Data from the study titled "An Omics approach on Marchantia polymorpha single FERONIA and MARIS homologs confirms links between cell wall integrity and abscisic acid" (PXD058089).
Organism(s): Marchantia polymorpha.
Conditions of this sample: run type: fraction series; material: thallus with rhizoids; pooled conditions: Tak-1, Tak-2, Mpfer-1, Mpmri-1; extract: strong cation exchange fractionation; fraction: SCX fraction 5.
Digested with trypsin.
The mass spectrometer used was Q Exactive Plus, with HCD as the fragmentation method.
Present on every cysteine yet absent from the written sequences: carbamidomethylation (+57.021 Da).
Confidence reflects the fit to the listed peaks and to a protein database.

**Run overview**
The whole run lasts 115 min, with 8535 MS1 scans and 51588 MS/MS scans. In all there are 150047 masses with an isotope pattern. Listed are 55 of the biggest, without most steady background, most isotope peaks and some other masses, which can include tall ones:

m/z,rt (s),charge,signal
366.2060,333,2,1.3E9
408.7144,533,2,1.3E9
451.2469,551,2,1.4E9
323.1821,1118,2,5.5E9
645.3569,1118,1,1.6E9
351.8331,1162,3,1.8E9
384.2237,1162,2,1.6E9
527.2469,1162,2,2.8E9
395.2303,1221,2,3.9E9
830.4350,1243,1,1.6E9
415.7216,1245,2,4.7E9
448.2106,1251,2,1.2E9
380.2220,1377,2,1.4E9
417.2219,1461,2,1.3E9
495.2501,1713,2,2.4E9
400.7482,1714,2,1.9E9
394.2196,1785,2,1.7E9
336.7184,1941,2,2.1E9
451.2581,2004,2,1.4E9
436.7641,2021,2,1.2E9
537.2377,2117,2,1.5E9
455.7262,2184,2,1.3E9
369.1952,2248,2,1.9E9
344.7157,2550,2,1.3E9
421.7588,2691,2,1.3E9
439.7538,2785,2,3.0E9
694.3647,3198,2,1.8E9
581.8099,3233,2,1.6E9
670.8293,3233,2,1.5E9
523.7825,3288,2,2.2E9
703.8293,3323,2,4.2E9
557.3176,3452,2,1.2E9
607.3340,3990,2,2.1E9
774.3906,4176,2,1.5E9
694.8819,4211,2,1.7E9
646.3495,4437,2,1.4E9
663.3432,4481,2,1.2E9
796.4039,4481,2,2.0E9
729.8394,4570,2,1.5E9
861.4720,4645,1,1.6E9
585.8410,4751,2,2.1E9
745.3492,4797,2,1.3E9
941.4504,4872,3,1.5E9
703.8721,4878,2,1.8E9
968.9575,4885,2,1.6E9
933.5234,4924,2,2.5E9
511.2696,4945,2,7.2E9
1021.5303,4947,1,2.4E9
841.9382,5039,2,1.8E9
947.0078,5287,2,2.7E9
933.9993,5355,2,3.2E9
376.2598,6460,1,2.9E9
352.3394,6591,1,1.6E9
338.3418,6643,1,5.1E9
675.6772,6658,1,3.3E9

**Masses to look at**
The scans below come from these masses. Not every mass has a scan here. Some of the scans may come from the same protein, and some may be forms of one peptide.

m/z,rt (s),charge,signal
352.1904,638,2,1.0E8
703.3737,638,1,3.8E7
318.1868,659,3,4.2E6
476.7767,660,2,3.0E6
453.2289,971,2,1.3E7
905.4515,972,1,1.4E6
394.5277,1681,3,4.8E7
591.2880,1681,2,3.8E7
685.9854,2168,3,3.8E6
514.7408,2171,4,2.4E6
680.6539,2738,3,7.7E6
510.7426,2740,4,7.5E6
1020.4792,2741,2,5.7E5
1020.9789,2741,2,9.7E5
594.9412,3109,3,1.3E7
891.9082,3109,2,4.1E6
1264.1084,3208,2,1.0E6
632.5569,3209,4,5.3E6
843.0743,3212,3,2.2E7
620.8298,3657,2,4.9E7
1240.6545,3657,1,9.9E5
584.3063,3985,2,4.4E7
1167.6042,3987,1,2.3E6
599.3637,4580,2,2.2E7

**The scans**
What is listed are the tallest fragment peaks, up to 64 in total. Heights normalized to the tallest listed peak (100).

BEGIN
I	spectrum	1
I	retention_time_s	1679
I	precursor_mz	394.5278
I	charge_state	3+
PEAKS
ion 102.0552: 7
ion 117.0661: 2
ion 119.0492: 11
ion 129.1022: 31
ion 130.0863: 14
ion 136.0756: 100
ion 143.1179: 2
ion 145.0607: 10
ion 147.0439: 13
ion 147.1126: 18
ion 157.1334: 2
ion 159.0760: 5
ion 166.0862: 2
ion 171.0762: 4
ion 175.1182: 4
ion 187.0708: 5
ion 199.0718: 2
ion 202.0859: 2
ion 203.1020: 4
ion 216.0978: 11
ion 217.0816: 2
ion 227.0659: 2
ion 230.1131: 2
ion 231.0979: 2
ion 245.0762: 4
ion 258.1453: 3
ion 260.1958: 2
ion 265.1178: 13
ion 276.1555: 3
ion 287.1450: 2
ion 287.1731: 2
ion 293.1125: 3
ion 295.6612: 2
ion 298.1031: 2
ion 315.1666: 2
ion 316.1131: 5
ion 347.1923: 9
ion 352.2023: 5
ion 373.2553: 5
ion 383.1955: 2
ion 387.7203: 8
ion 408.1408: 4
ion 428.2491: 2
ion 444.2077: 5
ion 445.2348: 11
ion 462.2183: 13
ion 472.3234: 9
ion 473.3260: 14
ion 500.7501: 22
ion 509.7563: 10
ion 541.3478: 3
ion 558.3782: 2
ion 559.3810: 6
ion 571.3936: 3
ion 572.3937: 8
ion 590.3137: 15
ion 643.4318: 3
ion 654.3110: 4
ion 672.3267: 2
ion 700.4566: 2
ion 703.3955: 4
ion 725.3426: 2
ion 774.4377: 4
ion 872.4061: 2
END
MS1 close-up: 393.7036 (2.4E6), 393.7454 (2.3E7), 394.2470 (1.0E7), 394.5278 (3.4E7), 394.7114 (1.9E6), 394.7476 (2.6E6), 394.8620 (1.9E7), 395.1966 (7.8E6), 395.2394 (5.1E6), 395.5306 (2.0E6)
Interpretation: YEDALKDAEK
Estimated probability: 99%
Explained peaks: 136.0756 -> Imm-Y, 129.1022 -> y1-H2O+, 500.7501 -> y9-H2O++, 147.1126 -> y1+, 590.3137 -> y5+, 130.0863 -> y1-NH3+, 265.1178 -> a2+, 462.2183 -> y4+, 445.2348 -> y8++, 509.7563 -> y9++, 347.1923 -> y3+, 387.7203 -> y7++, 102.0552 -> Imm-E, 187.0708 -> int(DA), 159.0760 -> int(DA-CO), 316.1131 -> int(EDA), 352.2023 -> y6++, 444.2077 -> y4-H2O+, 703.3955 -> y6+, 245.0762 -> int(ED), 408.1408 -> b3+, 774.4377 -> y7+, 293.1125 -> b2+, 258.1453 -> y2-H2O+, 276.1555 -> y2+, 428.2491 -> int(DALK), 227.0659 -> int(ED-H2O), 298.1031 -> int(EDA-H2O), 295.6612 -> y5++, 217.0816 -> int(ED-CO), 287.1450 -> y5-NH3++
Probable second peptide in the scan: SGAVVVVR, 2+, precursor 393.75. Ions: 145.0607 -> b2+, 175.1182 -> y1+, 216.0978 -> b3+, 315.1666 -> b4+, 373.2553 -> y3+, 472.3234 -> y4+, 571.3936 -> y5+

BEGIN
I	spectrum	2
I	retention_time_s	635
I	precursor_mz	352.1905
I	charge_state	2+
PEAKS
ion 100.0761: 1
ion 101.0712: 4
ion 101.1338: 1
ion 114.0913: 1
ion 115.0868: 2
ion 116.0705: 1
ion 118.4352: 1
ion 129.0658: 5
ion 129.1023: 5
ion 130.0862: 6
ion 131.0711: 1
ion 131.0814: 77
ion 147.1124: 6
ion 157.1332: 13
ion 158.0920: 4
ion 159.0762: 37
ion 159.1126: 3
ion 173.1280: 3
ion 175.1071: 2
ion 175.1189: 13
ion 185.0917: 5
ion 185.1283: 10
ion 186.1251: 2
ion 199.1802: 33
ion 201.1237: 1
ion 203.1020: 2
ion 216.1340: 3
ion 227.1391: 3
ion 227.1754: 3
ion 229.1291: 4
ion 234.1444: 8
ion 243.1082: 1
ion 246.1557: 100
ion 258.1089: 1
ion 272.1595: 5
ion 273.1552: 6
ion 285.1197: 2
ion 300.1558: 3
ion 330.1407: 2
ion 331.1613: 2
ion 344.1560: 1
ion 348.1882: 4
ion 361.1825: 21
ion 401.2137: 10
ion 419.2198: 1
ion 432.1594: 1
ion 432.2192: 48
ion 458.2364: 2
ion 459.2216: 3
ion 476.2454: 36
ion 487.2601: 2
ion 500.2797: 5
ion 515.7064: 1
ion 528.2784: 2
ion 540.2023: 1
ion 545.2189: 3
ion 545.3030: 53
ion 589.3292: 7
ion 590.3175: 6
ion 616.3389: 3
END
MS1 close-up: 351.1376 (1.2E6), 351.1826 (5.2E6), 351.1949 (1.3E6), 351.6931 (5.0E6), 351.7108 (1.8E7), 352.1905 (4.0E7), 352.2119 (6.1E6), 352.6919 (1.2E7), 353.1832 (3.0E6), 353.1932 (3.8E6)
Interpretation: SALADAR
Estimated probability: 99%
Explained peaks: 246.1557 -> y2+, 131.0814 -> a2+, 545.3030 -> y5+, 432.2192 -> y4+, 159.0762 -> b2+, 361.1825 -> y3+, 175.1189 -> y1+, 157.1332 -> int(AL-CO), 185.1283 -> int(AL), 273.1552 -> y5++, 272.1595 -> b3+, 229.1291 -> y2-NH3+, 158.0920 -> y1-NH3+, 616.3389 -> y6+, 300.1558 -> int(LAD), 528.2784 -> y5-NH3+, 344.1560 -> y3-NH3+, 258.1089 -> int(ADA)

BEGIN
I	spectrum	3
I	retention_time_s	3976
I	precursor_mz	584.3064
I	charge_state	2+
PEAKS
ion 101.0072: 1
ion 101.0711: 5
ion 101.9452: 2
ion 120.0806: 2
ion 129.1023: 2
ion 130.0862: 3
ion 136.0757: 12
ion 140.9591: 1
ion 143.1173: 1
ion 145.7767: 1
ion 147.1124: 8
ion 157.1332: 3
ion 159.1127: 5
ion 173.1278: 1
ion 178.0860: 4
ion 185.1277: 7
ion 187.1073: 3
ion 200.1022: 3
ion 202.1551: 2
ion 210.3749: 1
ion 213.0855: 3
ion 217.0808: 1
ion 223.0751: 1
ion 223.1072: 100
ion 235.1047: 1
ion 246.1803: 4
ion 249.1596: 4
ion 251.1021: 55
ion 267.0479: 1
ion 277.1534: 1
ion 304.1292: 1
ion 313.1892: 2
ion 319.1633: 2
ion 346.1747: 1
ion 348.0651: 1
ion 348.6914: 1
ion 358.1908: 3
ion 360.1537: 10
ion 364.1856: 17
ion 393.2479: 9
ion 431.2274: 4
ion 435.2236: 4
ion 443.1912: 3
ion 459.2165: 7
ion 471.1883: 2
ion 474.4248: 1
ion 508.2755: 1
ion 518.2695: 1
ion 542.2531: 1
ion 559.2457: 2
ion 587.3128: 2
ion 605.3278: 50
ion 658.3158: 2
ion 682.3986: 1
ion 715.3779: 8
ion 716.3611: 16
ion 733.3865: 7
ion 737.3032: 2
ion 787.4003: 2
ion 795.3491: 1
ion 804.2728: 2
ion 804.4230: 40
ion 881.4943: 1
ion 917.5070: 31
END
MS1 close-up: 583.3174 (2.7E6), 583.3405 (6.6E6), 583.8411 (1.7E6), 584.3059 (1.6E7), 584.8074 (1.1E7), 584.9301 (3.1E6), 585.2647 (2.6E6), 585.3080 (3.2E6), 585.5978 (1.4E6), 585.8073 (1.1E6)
Interpretation: SYLAQPDFVK
Estimated probability: 99%
Explained peaks: 223.1072 -> a2+, 251.1021 -> b2+, 605.3278 -> y5+, 804.4230 -> y7+, 917.5070 -> y8+, 364.1856 -> b3+, 716.3611 -> y6-NH3+, 136.0757 -> Imm-Y, 360.1537 -> int(PDF), 393.2479 -> y3+, 715.3779 -> y6-H2O+, 147.1124 -> y1+, 185.1277 -> int(LA), 733.3865 -> y6+, 101.0711 -> Imm-Q, 435.2236 -> b4+, 246.1803 -> y2+, 249.1596 -> int(YL-CO), 358.1908 -> y6-H2O++, 200.1022 -> int(AQ), 213.0855 -> int(PD), 157.1332 -> int(LA-CO), 130.0862 -> y1-NH3+, 120.0806 -> Imm-F, 587.3128 -> y5-H2O+, 129.1023 -> y1-H2O+, 787.4003 -> y7-NH3+, 346.1747 -> b3-H2O+, 277.1534 -> int(YL), 508.2755 -> y4+

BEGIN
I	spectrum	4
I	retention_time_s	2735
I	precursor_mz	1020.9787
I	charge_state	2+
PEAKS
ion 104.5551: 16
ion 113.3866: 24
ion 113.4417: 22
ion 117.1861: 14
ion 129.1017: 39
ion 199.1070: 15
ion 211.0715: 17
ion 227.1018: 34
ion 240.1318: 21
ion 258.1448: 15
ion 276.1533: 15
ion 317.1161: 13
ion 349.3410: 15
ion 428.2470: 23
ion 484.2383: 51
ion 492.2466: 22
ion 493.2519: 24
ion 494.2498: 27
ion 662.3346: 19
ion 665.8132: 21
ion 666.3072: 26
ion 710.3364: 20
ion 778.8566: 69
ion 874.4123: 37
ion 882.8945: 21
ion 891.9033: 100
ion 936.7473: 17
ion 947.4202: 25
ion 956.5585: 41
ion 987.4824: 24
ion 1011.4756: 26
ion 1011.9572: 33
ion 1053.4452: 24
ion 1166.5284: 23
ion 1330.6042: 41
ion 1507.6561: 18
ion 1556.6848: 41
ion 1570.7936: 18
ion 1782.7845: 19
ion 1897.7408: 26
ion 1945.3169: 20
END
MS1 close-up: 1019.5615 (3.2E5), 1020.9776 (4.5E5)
Interpretation: KEPEPEPMDIPDEEKEK picked at isotope +1
Estimated probability: 99%
Explained peaks: 891.9033 -> y15++, 778.8566 -> y13++, 484.2383 -> b4+, 1556.6848 -> y13+, 1330.6042 -> y11+, 129.1017 -> y1-H2O+, 874.4123 -> y7+, 227.1018 -> int(EP), 1011.9572 -> prec-NH3++, 494.2498 -> y8++, 1011.4756 -> prec-H2O++, 947.4202 -> b16++, 987.4824 -> y8+, 1053.4452 -> b9+, 1166.5284 -> b10+, 665.8132 -> y11++, 240.1318 -> b2-H2O+, 882.8945 -> b15++, 710.3364 -> b6+, 1782.7845 -> y15+, 662.3346 -> y5+, 1507.6561 -> b13+, 276.1533 -> y2+, 199.1070 -> int(EP-CO), 258.1448 -> b2+

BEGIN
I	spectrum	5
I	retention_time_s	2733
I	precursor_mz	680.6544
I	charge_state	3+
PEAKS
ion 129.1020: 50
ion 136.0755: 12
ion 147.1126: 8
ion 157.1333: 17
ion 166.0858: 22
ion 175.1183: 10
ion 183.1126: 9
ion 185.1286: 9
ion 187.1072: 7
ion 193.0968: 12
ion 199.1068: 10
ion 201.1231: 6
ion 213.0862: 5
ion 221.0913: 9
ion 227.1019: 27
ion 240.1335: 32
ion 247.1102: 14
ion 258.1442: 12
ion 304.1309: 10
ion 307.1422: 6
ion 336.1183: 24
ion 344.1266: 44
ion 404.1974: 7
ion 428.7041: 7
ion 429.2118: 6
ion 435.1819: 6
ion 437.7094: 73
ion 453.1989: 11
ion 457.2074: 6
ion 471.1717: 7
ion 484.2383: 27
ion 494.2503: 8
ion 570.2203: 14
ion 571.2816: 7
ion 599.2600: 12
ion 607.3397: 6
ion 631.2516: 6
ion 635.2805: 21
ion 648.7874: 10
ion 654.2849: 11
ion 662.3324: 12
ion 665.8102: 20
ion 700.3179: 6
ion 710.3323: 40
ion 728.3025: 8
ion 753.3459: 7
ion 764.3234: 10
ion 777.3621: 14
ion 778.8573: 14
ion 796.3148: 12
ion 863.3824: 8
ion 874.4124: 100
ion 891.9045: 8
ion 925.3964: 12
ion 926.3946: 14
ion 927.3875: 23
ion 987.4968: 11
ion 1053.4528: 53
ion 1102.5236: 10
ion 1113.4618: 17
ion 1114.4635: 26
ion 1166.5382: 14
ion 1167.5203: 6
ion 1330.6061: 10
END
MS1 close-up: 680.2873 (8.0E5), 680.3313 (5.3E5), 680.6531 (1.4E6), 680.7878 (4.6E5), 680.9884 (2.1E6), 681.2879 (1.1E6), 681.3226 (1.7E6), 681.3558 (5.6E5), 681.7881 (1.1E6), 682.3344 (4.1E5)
Interpretation: KEPEPEPMDIPDEEKEK
Estimated probability: 99%
Explained peaks: 874.4124 -> y7+, 437.7094 -> y7++, 1053.4528 -> b9+, 129.1020 -> y1-H2O+, 344.1266 -> int(PMD), 710.3323 -> b6+, 240.1335 -> b2-H2O+, 227.1019 -> int(EP), 484.2383 -> b4+, 665.8102 -> y11++, 570.2203 -> int(PEPMD), 778.8573 -> y13++, 777.3621 -> y6+, 1166.5382 -> b10+, 258.1442 -> b2+, 662.3324 -> y5+, 453.1989 -> int(EPEP), 987.4968 -> y8+, 199.1068 -> int(EP-CO), 1330.6061 -> y11+, 1102.5236 -> y9+, 147.1126 -> y1+, 494.2503 -> y8++, 728.3025 -> int(PDEEKE), 891.9045 -> y15++, 404.1974 -> b7++, 471.1717 -> int(PDEE), 428.7041 -> y7-H2O++, 457.2074 -> int(PMDI), 213.0862 -> int(PD)

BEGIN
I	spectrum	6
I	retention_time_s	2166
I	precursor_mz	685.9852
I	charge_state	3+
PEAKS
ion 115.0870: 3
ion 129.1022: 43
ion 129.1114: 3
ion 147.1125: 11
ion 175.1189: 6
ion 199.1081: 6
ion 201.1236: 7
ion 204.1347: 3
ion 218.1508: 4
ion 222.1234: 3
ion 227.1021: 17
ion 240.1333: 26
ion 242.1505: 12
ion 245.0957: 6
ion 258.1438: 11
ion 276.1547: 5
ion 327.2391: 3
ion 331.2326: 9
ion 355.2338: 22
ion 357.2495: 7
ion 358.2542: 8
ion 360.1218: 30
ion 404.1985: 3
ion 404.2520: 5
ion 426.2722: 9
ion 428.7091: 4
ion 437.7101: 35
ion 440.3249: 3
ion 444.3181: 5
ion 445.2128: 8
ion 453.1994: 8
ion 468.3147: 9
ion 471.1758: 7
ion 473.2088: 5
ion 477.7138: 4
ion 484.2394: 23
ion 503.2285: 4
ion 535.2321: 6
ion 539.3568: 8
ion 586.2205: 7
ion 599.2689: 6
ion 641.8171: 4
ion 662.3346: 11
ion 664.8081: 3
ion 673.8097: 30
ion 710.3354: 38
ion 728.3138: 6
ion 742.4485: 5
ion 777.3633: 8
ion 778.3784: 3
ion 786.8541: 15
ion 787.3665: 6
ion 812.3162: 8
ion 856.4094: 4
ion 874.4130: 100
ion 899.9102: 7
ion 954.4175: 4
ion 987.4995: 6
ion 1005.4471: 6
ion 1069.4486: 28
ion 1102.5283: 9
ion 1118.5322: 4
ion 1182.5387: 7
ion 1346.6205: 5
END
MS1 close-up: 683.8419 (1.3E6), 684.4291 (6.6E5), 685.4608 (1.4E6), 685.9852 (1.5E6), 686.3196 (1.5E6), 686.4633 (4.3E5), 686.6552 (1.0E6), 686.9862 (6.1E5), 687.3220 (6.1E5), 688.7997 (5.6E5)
Relative to scan 5, this peptide measures about 15.99 Da heavier. Recurring here: scan 5's b7++, y1+, y5+, y6+, y7+, y7++, y8+ and y9+. Moved by the same mass, divided by the ion's charge: that scan's b9+ to 1069.4486, b10+ to 1182.5387, y11+ to 1346.6205, y11++ to 673.8097, y13++ to 786.8541.
Interpretation: KEPEPEPM[+15.9949]DIPDEEKEK
Estimated probability: 99%
Explained peaks: 874.4130 -> y7+, 129.1022 -> y1-H2O+, 710.3354 -> b6+, 437.7101 -> y7++, 360.1218 -> int(PM[+15.9949]D), 673.8097 -> y11++, 1069.4486 -> b9+, 240.1333 -> b2-H2O+, 484.2394 -> b4+, 227.1021 -> int(EP), 786.8541 -> y13++, 147.1125 -> y1+, 662.3346 -> y5+, 258.1438 -> b2+, 1102.5283 -> y9+, 777.3633 -> y6+, 453.1994 -> int(EPEP), 899.9102 -> y15++, 1182.5387 -> b10+, 586.2205 -> int(PEPM[+15.9949]D), 1005.4471 -> b9-CH4SO+, 728.3138 -> int(PDEEKE), 535.2321 -> b9++, 245.0957 -> int(PM[+15.9949]), 199.1081 -> int(EP-CO), 599.2689 -> int(PDEEK), 987.4995 -> y8+, 473.2088 -> int(PM[+15.9949]DI), 1346.6205 -> y11+, 404.2520 -> y3+, 276.1547 -> y2+, 954.4175 -> b8+, 856.4094 -> y7-H2O+, 1118.5322 -> b10-CH4SO+, 477.7138 -> b8++, 428.7091 -> y7-H2O++, 404.1985 -> b7++, 664.8081 -> y11-H2O++

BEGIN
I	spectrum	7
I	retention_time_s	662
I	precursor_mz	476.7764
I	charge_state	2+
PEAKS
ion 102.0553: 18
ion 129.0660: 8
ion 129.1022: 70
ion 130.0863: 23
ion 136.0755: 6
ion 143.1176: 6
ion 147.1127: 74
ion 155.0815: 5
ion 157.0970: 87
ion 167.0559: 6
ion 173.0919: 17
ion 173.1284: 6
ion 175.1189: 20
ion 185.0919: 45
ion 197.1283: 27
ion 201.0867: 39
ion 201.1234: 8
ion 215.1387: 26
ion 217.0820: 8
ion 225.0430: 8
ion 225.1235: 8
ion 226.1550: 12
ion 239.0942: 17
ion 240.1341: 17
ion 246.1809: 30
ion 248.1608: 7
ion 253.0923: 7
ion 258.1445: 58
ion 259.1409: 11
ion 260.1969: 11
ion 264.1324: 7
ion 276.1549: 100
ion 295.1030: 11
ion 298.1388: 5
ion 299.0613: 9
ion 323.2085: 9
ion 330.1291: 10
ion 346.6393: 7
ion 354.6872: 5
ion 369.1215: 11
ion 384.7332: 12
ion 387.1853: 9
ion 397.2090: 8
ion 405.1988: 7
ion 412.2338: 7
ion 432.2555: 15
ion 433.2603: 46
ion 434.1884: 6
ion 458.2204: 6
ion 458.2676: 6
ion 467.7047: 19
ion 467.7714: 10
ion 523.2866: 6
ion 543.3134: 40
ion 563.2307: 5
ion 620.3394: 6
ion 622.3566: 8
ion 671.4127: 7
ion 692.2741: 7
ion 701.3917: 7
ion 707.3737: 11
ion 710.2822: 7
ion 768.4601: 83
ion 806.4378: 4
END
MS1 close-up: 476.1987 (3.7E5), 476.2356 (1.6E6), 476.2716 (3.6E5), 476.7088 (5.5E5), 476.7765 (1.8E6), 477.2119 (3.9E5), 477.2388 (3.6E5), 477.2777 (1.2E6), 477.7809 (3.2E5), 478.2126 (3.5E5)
Interpretation: SPPKPAEVK
Estimated probability: 99%
Explained peaks: 157.0970 -> a2+, 768.4601 -> y7+, 147.1127 -> y1+, 129.1022 -> y1-H2O+, 433.2603 -> y8++, 185.0919 -> b2+, 543.3134 -> y5+, 201.0867 -> int(AE), 246.1809 -> y2+, 130.0863 -> y1-NH3+, 102.0553 -> Imm-E, 173.0919 -> int(AE-CO), 384.7332 -> y7++, 226.1550 -> int(PK), 707.3737 -> b7+, 467.7714 -> prec-H2O++, 323.2085 -> int(PPK), 397.2090 -> int(PAEV), 622.3566 -> int(PKPAEV), 671.4127 -> y6+, 264.1324 -> b3-H2O+, 620.3394 -> int(PPKPAE), 523.2866 -> int(PKPAE), 298.1388 -> int(PAE), 806.4378 -> b8+

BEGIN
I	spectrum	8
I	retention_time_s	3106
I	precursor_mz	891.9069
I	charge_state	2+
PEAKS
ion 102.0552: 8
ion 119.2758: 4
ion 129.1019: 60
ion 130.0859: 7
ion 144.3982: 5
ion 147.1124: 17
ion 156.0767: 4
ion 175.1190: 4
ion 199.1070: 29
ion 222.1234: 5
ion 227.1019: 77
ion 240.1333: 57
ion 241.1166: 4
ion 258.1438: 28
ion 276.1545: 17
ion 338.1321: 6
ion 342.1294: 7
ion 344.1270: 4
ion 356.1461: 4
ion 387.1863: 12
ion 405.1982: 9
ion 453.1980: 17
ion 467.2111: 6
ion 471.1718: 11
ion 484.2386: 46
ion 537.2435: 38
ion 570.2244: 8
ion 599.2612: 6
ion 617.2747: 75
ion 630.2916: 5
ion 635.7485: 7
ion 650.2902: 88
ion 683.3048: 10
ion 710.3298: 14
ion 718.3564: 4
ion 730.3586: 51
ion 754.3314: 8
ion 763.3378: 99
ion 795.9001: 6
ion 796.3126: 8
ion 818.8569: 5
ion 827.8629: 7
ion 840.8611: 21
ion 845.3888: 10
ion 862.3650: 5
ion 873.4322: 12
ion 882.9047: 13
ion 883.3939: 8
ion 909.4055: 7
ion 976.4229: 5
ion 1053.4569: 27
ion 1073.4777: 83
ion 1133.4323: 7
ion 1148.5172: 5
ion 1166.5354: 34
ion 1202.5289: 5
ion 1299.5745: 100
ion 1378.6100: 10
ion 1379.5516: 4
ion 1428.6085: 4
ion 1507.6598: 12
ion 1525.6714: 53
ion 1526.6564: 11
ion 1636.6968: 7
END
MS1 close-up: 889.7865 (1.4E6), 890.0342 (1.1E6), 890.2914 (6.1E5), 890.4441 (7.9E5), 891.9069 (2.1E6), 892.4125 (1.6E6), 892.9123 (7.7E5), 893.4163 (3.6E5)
Relative to scan 5, the neutral mass is about 257.14 Da lighter. Shared peaks include that scan's b2+, b4+, b6+, b9+, b10+ and y1+. Moved by the same mass: that scan's y5+ to 405.1982 (y3+ here), y7+ to 617.2747 (y5+ here), y8+ to 730.3586 (y6+ here), y9+ to 845.3888 (y7+ here), y11+ to 1073.4777 (y9+ here).
Interpretation: KEPEPEPMDIPDEEK
Estimated probability: 99%
Explained peaks: 1299.5745 -> y11+, 763.3378 -> y13++, 650.2902 -> y11++, 1073.4777 -> y9+, 227.1019 -> int(EP), 617.2747 -> y5+, 129.1019 -> y1-H2O+, 240.1333 -> b2-H2O+, 1525.6714 -> y13+, 730.3586 -> y6+, 484.2386 -> b4+, 537.2435 -> y9++, 1166.5354 -> b10+, 199.1070 -> int(EP-CO), 258.1438 -> b2+, 1053.4569 -> b9+, 147.1124 -> y1+, 276.1545 -> y2+, 453.1980 -> int(EPEP), 710.3298 -> b6+, 882.9047 -> prec-H2O++, 1507.6598 -> b13+, 387.1863 -> y3-H2O+, 471.1718 -> int(PDEE), 683.3048 -> int(PEPMDI), 1378.6100 -> b12+, 845.3888 -> y7+, 405.1982 -> y3+, 570.2244 -> int(PEPMD), 883.3939 -> prec-NH3++, 754.3314 -> b13++, 102.0552 -> Imm-E, 130.0859 -> y1-NH3+, 1636.6968 -> b14+, 827.8629 -> y14++, 342.1294 -> int(PDE), 599.2612 -> y5-H2O+, 338.1321 -> int(EPE-H2O), 467.2111 -> b4-NH3+, 1202.5289 -> y10+, 976.4229 -> y8+, 818.8569 -> b14++, 1148.5172 -> b10-H2O+, 1428.6085 -> y12+, 356.1461 -> int(EPE), 241.1166 -> b2-NH3+, 344.1270 -> int(PMD)

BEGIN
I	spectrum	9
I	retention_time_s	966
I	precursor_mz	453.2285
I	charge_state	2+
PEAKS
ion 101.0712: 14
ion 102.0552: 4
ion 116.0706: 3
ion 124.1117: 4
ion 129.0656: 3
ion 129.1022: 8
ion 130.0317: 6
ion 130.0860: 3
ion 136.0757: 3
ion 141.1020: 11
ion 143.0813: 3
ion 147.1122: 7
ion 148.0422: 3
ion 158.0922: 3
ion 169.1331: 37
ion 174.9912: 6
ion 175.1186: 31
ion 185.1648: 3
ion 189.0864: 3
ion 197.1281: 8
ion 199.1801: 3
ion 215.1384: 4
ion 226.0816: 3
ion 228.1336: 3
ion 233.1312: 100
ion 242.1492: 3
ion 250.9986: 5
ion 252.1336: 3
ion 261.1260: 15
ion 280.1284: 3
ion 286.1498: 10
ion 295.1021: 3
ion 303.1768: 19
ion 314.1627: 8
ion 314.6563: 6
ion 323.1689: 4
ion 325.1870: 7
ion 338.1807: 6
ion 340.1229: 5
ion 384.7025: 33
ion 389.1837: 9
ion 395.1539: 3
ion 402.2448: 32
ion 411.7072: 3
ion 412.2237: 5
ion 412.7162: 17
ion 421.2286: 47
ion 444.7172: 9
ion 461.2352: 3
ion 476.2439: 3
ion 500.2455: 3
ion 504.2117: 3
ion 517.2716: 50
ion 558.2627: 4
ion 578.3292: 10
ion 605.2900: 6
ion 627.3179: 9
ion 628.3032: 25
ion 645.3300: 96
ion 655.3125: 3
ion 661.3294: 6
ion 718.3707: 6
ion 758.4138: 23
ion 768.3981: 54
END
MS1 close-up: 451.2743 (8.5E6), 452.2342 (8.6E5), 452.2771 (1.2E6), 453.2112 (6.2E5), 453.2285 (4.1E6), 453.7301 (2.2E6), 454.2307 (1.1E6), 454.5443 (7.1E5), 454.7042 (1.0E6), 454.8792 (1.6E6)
Interpretation: M[+15.9949]LQDVQR
Estimated probability: 99%
Explained peaks: 233.1312 -> a2+, 645.3300 -> y5+, 517.2716 -> y4+, 421.2286 -> prec-CH4SO++, 402.2448 -> y3+, 175.1186 -> y1+, 628.3032 -> y5-NH3+, 758.4138 -> y6+, 303.1768 -> y2+, 261.1260 -> b2+, 101.0712 -> Imm-Q, 286.1498 -> y2-NH3+, 389.1837 -> b3+, 627.3179 -> y5-H2O+, 444.7172 -> prec-NH3++, 197.1281 -> b2-CH4SO+, 314.1627 -> y5-H2O++, 325.1870 -> b3-CH4SO+, 314.6563 -> y5-NH3++, 323.1689 -> y5++, 504.2117 -> b4+, 500.2455 -> y4-NH3+, 158.0922 -> y1-NH3+, 228.1336 -> int(VQ), 242.1492 -> int(LQ)

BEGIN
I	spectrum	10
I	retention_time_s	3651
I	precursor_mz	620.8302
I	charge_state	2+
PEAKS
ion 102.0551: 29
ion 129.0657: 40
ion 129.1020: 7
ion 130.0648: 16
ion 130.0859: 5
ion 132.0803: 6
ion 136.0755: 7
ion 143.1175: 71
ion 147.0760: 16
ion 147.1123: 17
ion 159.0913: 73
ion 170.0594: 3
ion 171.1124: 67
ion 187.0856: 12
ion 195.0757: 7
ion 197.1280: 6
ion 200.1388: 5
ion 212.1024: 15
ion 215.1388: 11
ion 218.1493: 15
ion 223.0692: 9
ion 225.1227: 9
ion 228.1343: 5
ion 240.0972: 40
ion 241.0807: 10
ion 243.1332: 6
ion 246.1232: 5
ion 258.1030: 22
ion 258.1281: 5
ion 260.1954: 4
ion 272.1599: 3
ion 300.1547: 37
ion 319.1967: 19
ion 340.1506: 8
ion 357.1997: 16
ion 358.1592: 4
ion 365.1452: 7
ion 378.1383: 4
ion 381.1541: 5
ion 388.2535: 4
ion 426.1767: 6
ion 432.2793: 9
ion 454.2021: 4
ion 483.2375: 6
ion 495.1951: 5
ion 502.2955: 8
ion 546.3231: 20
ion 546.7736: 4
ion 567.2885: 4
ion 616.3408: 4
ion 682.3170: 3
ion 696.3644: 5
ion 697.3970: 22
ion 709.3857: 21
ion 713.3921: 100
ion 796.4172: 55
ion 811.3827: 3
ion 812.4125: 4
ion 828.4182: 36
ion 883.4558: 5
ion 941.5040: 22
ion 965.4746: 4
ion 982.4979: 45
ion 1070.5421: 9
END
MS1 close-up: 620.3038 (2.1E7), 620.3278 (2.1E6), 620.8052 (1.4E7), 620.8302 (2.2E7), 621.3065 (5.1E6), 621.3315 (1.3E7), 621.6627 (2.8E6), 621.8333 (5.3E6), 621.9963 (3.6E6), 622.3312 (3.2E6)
Interpretation: GLELDPNNGALK
Estimated probability: 99%
Explained peaks: 713.3921 -> y7+, 143.1175 -> a2+, 171.1124 -> b2+, 300.1547 -> b3+, 828.4182 -> y8+, 102.0551 -> Imm-E, 941.5040 -> y9+, 147.1123 -> y1+, 357.1997 -> y7++, 1070.5421 -> y10+, 502.2955 -> y5+, 340.1506 -> int(ELD-H2O), 129.1020 -> y1-H2O+, 130.0859 -> y1-NH3+, 696.3644 -> y7-NH3+, 260.1954 -> y2+, 388.2535 -> y4+, 567.2885 -> int(PNNGAL), 454.2021 -> int(PNNGA), 358.1592 -> int(ELD), 616.3408 -> y6+, 272.1599 -> a3+

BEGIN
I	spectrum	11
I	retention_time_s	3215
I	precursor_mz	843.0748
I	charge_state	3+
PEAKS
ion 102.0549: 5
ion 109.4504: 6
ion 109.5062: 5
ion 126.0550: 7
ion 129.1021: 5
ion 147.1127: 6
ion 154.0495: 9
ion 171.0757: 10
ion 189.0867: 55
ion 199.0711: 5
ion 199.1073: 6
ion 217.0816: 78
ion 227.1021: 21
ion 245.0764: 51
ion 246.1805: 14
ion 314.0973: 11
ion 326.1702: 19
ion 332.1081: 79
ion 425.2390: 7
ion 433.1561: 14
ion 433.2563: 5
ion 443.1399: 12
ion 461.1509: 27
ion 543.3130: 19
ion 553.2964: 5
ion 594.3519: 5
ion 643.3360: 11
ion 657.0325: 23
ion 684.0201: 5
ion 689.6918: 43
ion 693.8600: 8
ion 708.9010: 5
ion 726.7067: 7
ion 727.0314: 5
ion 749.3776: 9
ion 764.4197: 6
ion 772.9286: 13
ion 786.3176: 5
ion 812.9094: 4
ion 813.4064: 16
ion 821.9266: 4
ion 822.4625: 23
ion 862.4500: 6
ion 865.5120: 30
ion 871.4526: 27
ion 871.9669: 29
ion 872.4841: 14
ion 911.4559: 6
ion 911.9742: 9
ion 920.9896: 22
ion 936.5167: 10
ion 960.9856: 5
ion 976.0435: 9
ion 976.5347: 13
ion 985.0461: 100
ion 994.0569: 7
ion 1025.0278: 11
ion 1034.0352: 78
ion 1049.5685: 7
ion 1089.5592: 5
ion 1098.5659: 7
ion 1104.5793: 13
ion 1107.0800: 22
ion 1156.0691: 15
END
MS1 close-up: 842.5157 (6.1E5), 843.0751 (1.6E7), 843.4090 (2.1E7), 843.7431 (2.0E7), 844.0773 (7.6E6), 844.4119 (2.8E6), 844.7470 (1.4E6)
Relative to scan 7, this peptide measures about 1574.66 Da heavier. Recurring here: that scan's y1+, y2+, y5+ and y8++.
Interpretation: SEDEPEVVQQTPRS[+79.9663]PPKPAEVK
Estimated probability: 98%
Explained peaks: 985.0461 -> y18-H3PO4++, 332.1081 -> b3+, 217.0816 -> b2+, 1034.0352 -> y18++, 189.0867 -> a2+, 245.0764 -> int(ED), 865.5120 -> y8+, 871.4526 -> y15++, 461.1509 -> b4+, 822.4625 -> y15-H3PO4++, 1107.0800 -> y20-H3PO4++, 920.9896 -> y16++, 227.1021 -> int(EP), 543.3130 -> y5+, 326.1702 -> int(PEV), 813.4064 -> y14-NH3++, 1156.0691 -> y20++, 433.1561 -> a4+, 246.1805 -> y2+, 772.9286 -> y14-H3PO4++, 443.1399 -> b4-H2O+, 643.3360 -> y11++, 314.0973 -> b3-H2O+, 1025.0278 -> y18-H2O++, 936.5167 -> y17-H3PO4++, 911.9742 -> y16-H2O++, 749.3776 -> y13-NH3++, 693.8600 -> y12++, 425.2390 -> int(PEVV), 1049.5685 -> y19-H3PO4++, 862.4500 -> y15-H2O++, 199.1073 -> int(TP), 147.1127 -> y1+, 786.3176 -> b7+, 553.2964 -> int(PEVVQ), 129.1021 -> y1-H2O+, 199.0711 -> b2-H2O+, 594.3519 -> y11-H3PO4++, 1089.5592 -> y19-H2O++, 708.9010 -> y13-H3PO4++, 433.2563 -> y8++, 102.0549 -> Imm-E, 812.9094 -> y14-H2O++

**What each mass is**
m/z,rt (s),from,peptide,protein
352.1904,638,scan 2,SALADAR,STI1 domain-containing protein (A0A176WLB3)
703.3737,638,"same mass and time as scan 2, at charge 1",SALADAR,STI1 domain-containing protein (A0A176WLB3)
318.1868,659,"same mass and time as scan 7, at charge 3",SPPKPAEVK,STI1 domain-containing protein (A0A176WLB3)
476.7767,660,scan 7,SPPKPAEVK,STI1 domain-containing protein (A0A176WLB3)
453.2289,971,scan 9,M[+15.9949]LQDVQR,STI1 domain-containing protein (A0A176WLB3)
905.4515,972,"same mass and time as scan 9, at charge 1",M[+15.9949]LQDVQR,STI1 domain-containing protein (A0A176WLB3)
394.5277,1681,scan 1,YEDALKDAEK,STI1 domain-containing protein (A0A176WLB3)
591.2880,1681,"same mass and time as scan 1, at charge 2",YEDALKDAEK,STI1 domain-containing protein (A0A176WLB3)
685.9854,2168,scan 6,KEPEPEPM[+15.9949]DIPDEEKEK,STI1 domain-containing protein (A0A176WLB3)
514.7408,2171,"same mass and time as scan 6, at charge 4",KEPEPEPM[+15.9949]DIPDEEKEK,STI1 domain-containing protein (A0A176WLB3)
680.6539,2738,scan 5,KEPEPEPMDIPDEEKEK,STI1 domain-containing protein (A0A176WLB3)
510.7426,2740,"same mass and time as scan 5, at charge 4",KEPEPEPMDIPDEEKEK,STI1 domain-containing protein (A0A176WLB3)
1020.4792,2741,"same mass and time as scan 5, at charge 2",KEPEPEPMDIPDEEKEK,STI1 domain-containing protein (A0A176WLB3)
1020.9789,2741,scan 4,KEPEPEPMDIPDEEKEK picked at isotope +1,STI1 domain-containing protein (A0A176WLB3)
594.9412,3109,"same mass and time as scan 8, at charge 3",KEPEPEPMDIPDEEK,STI1 domain-containing protein (A0A176WLB3)
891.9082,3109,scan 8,KEPEPEPMDIPDEEK,STI1 domain-containing protein (A0A176WLB3)
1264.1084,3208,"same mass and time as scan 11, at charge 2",SEDEPEVVQQTPRS[+79.9663]PPKPAEVK,STI1 domain-containing protein (A0A176WLB3)
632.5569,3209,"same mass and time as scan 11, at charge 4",SEDEPEVVQQTPRS[+79.9663]PPKPAEVK,STI1 domain-containing protein (A0A176WLB3)
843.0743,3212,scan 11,SEDEPEVVQQTPRS[+79.9663]PPKPAEVK,STI1 domain-containing protein (A0A176WLB3)
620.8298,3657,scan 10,GLELDPNNGALK,STI1 domain-containing protein (A0A176WLB3)
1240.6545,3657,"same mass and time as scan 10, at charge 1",GLELDPNNGALK,STI1 domain-containing protein (A0A176WLB3)
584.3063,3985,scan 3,SYLAQPDFVK,STI1 domain-containing protein (A0A176WLB3)
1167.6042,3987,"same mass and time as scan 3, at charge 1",SYLAQPDFVK,STI1 domain-containing protein (A0A176WLB3)
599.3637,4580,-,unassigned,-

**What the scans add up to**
- Scans 1, 2, 3, 4, 5, 6, 7, 8, 9, 10 and 11: 9 peptides of STI1 domain-containing protein (AXG93_2953s1090, A0A176WLB3). These scans cover residues 192-201, 236-254, 293-309, 348-369 and 376-392 of its 735 residues.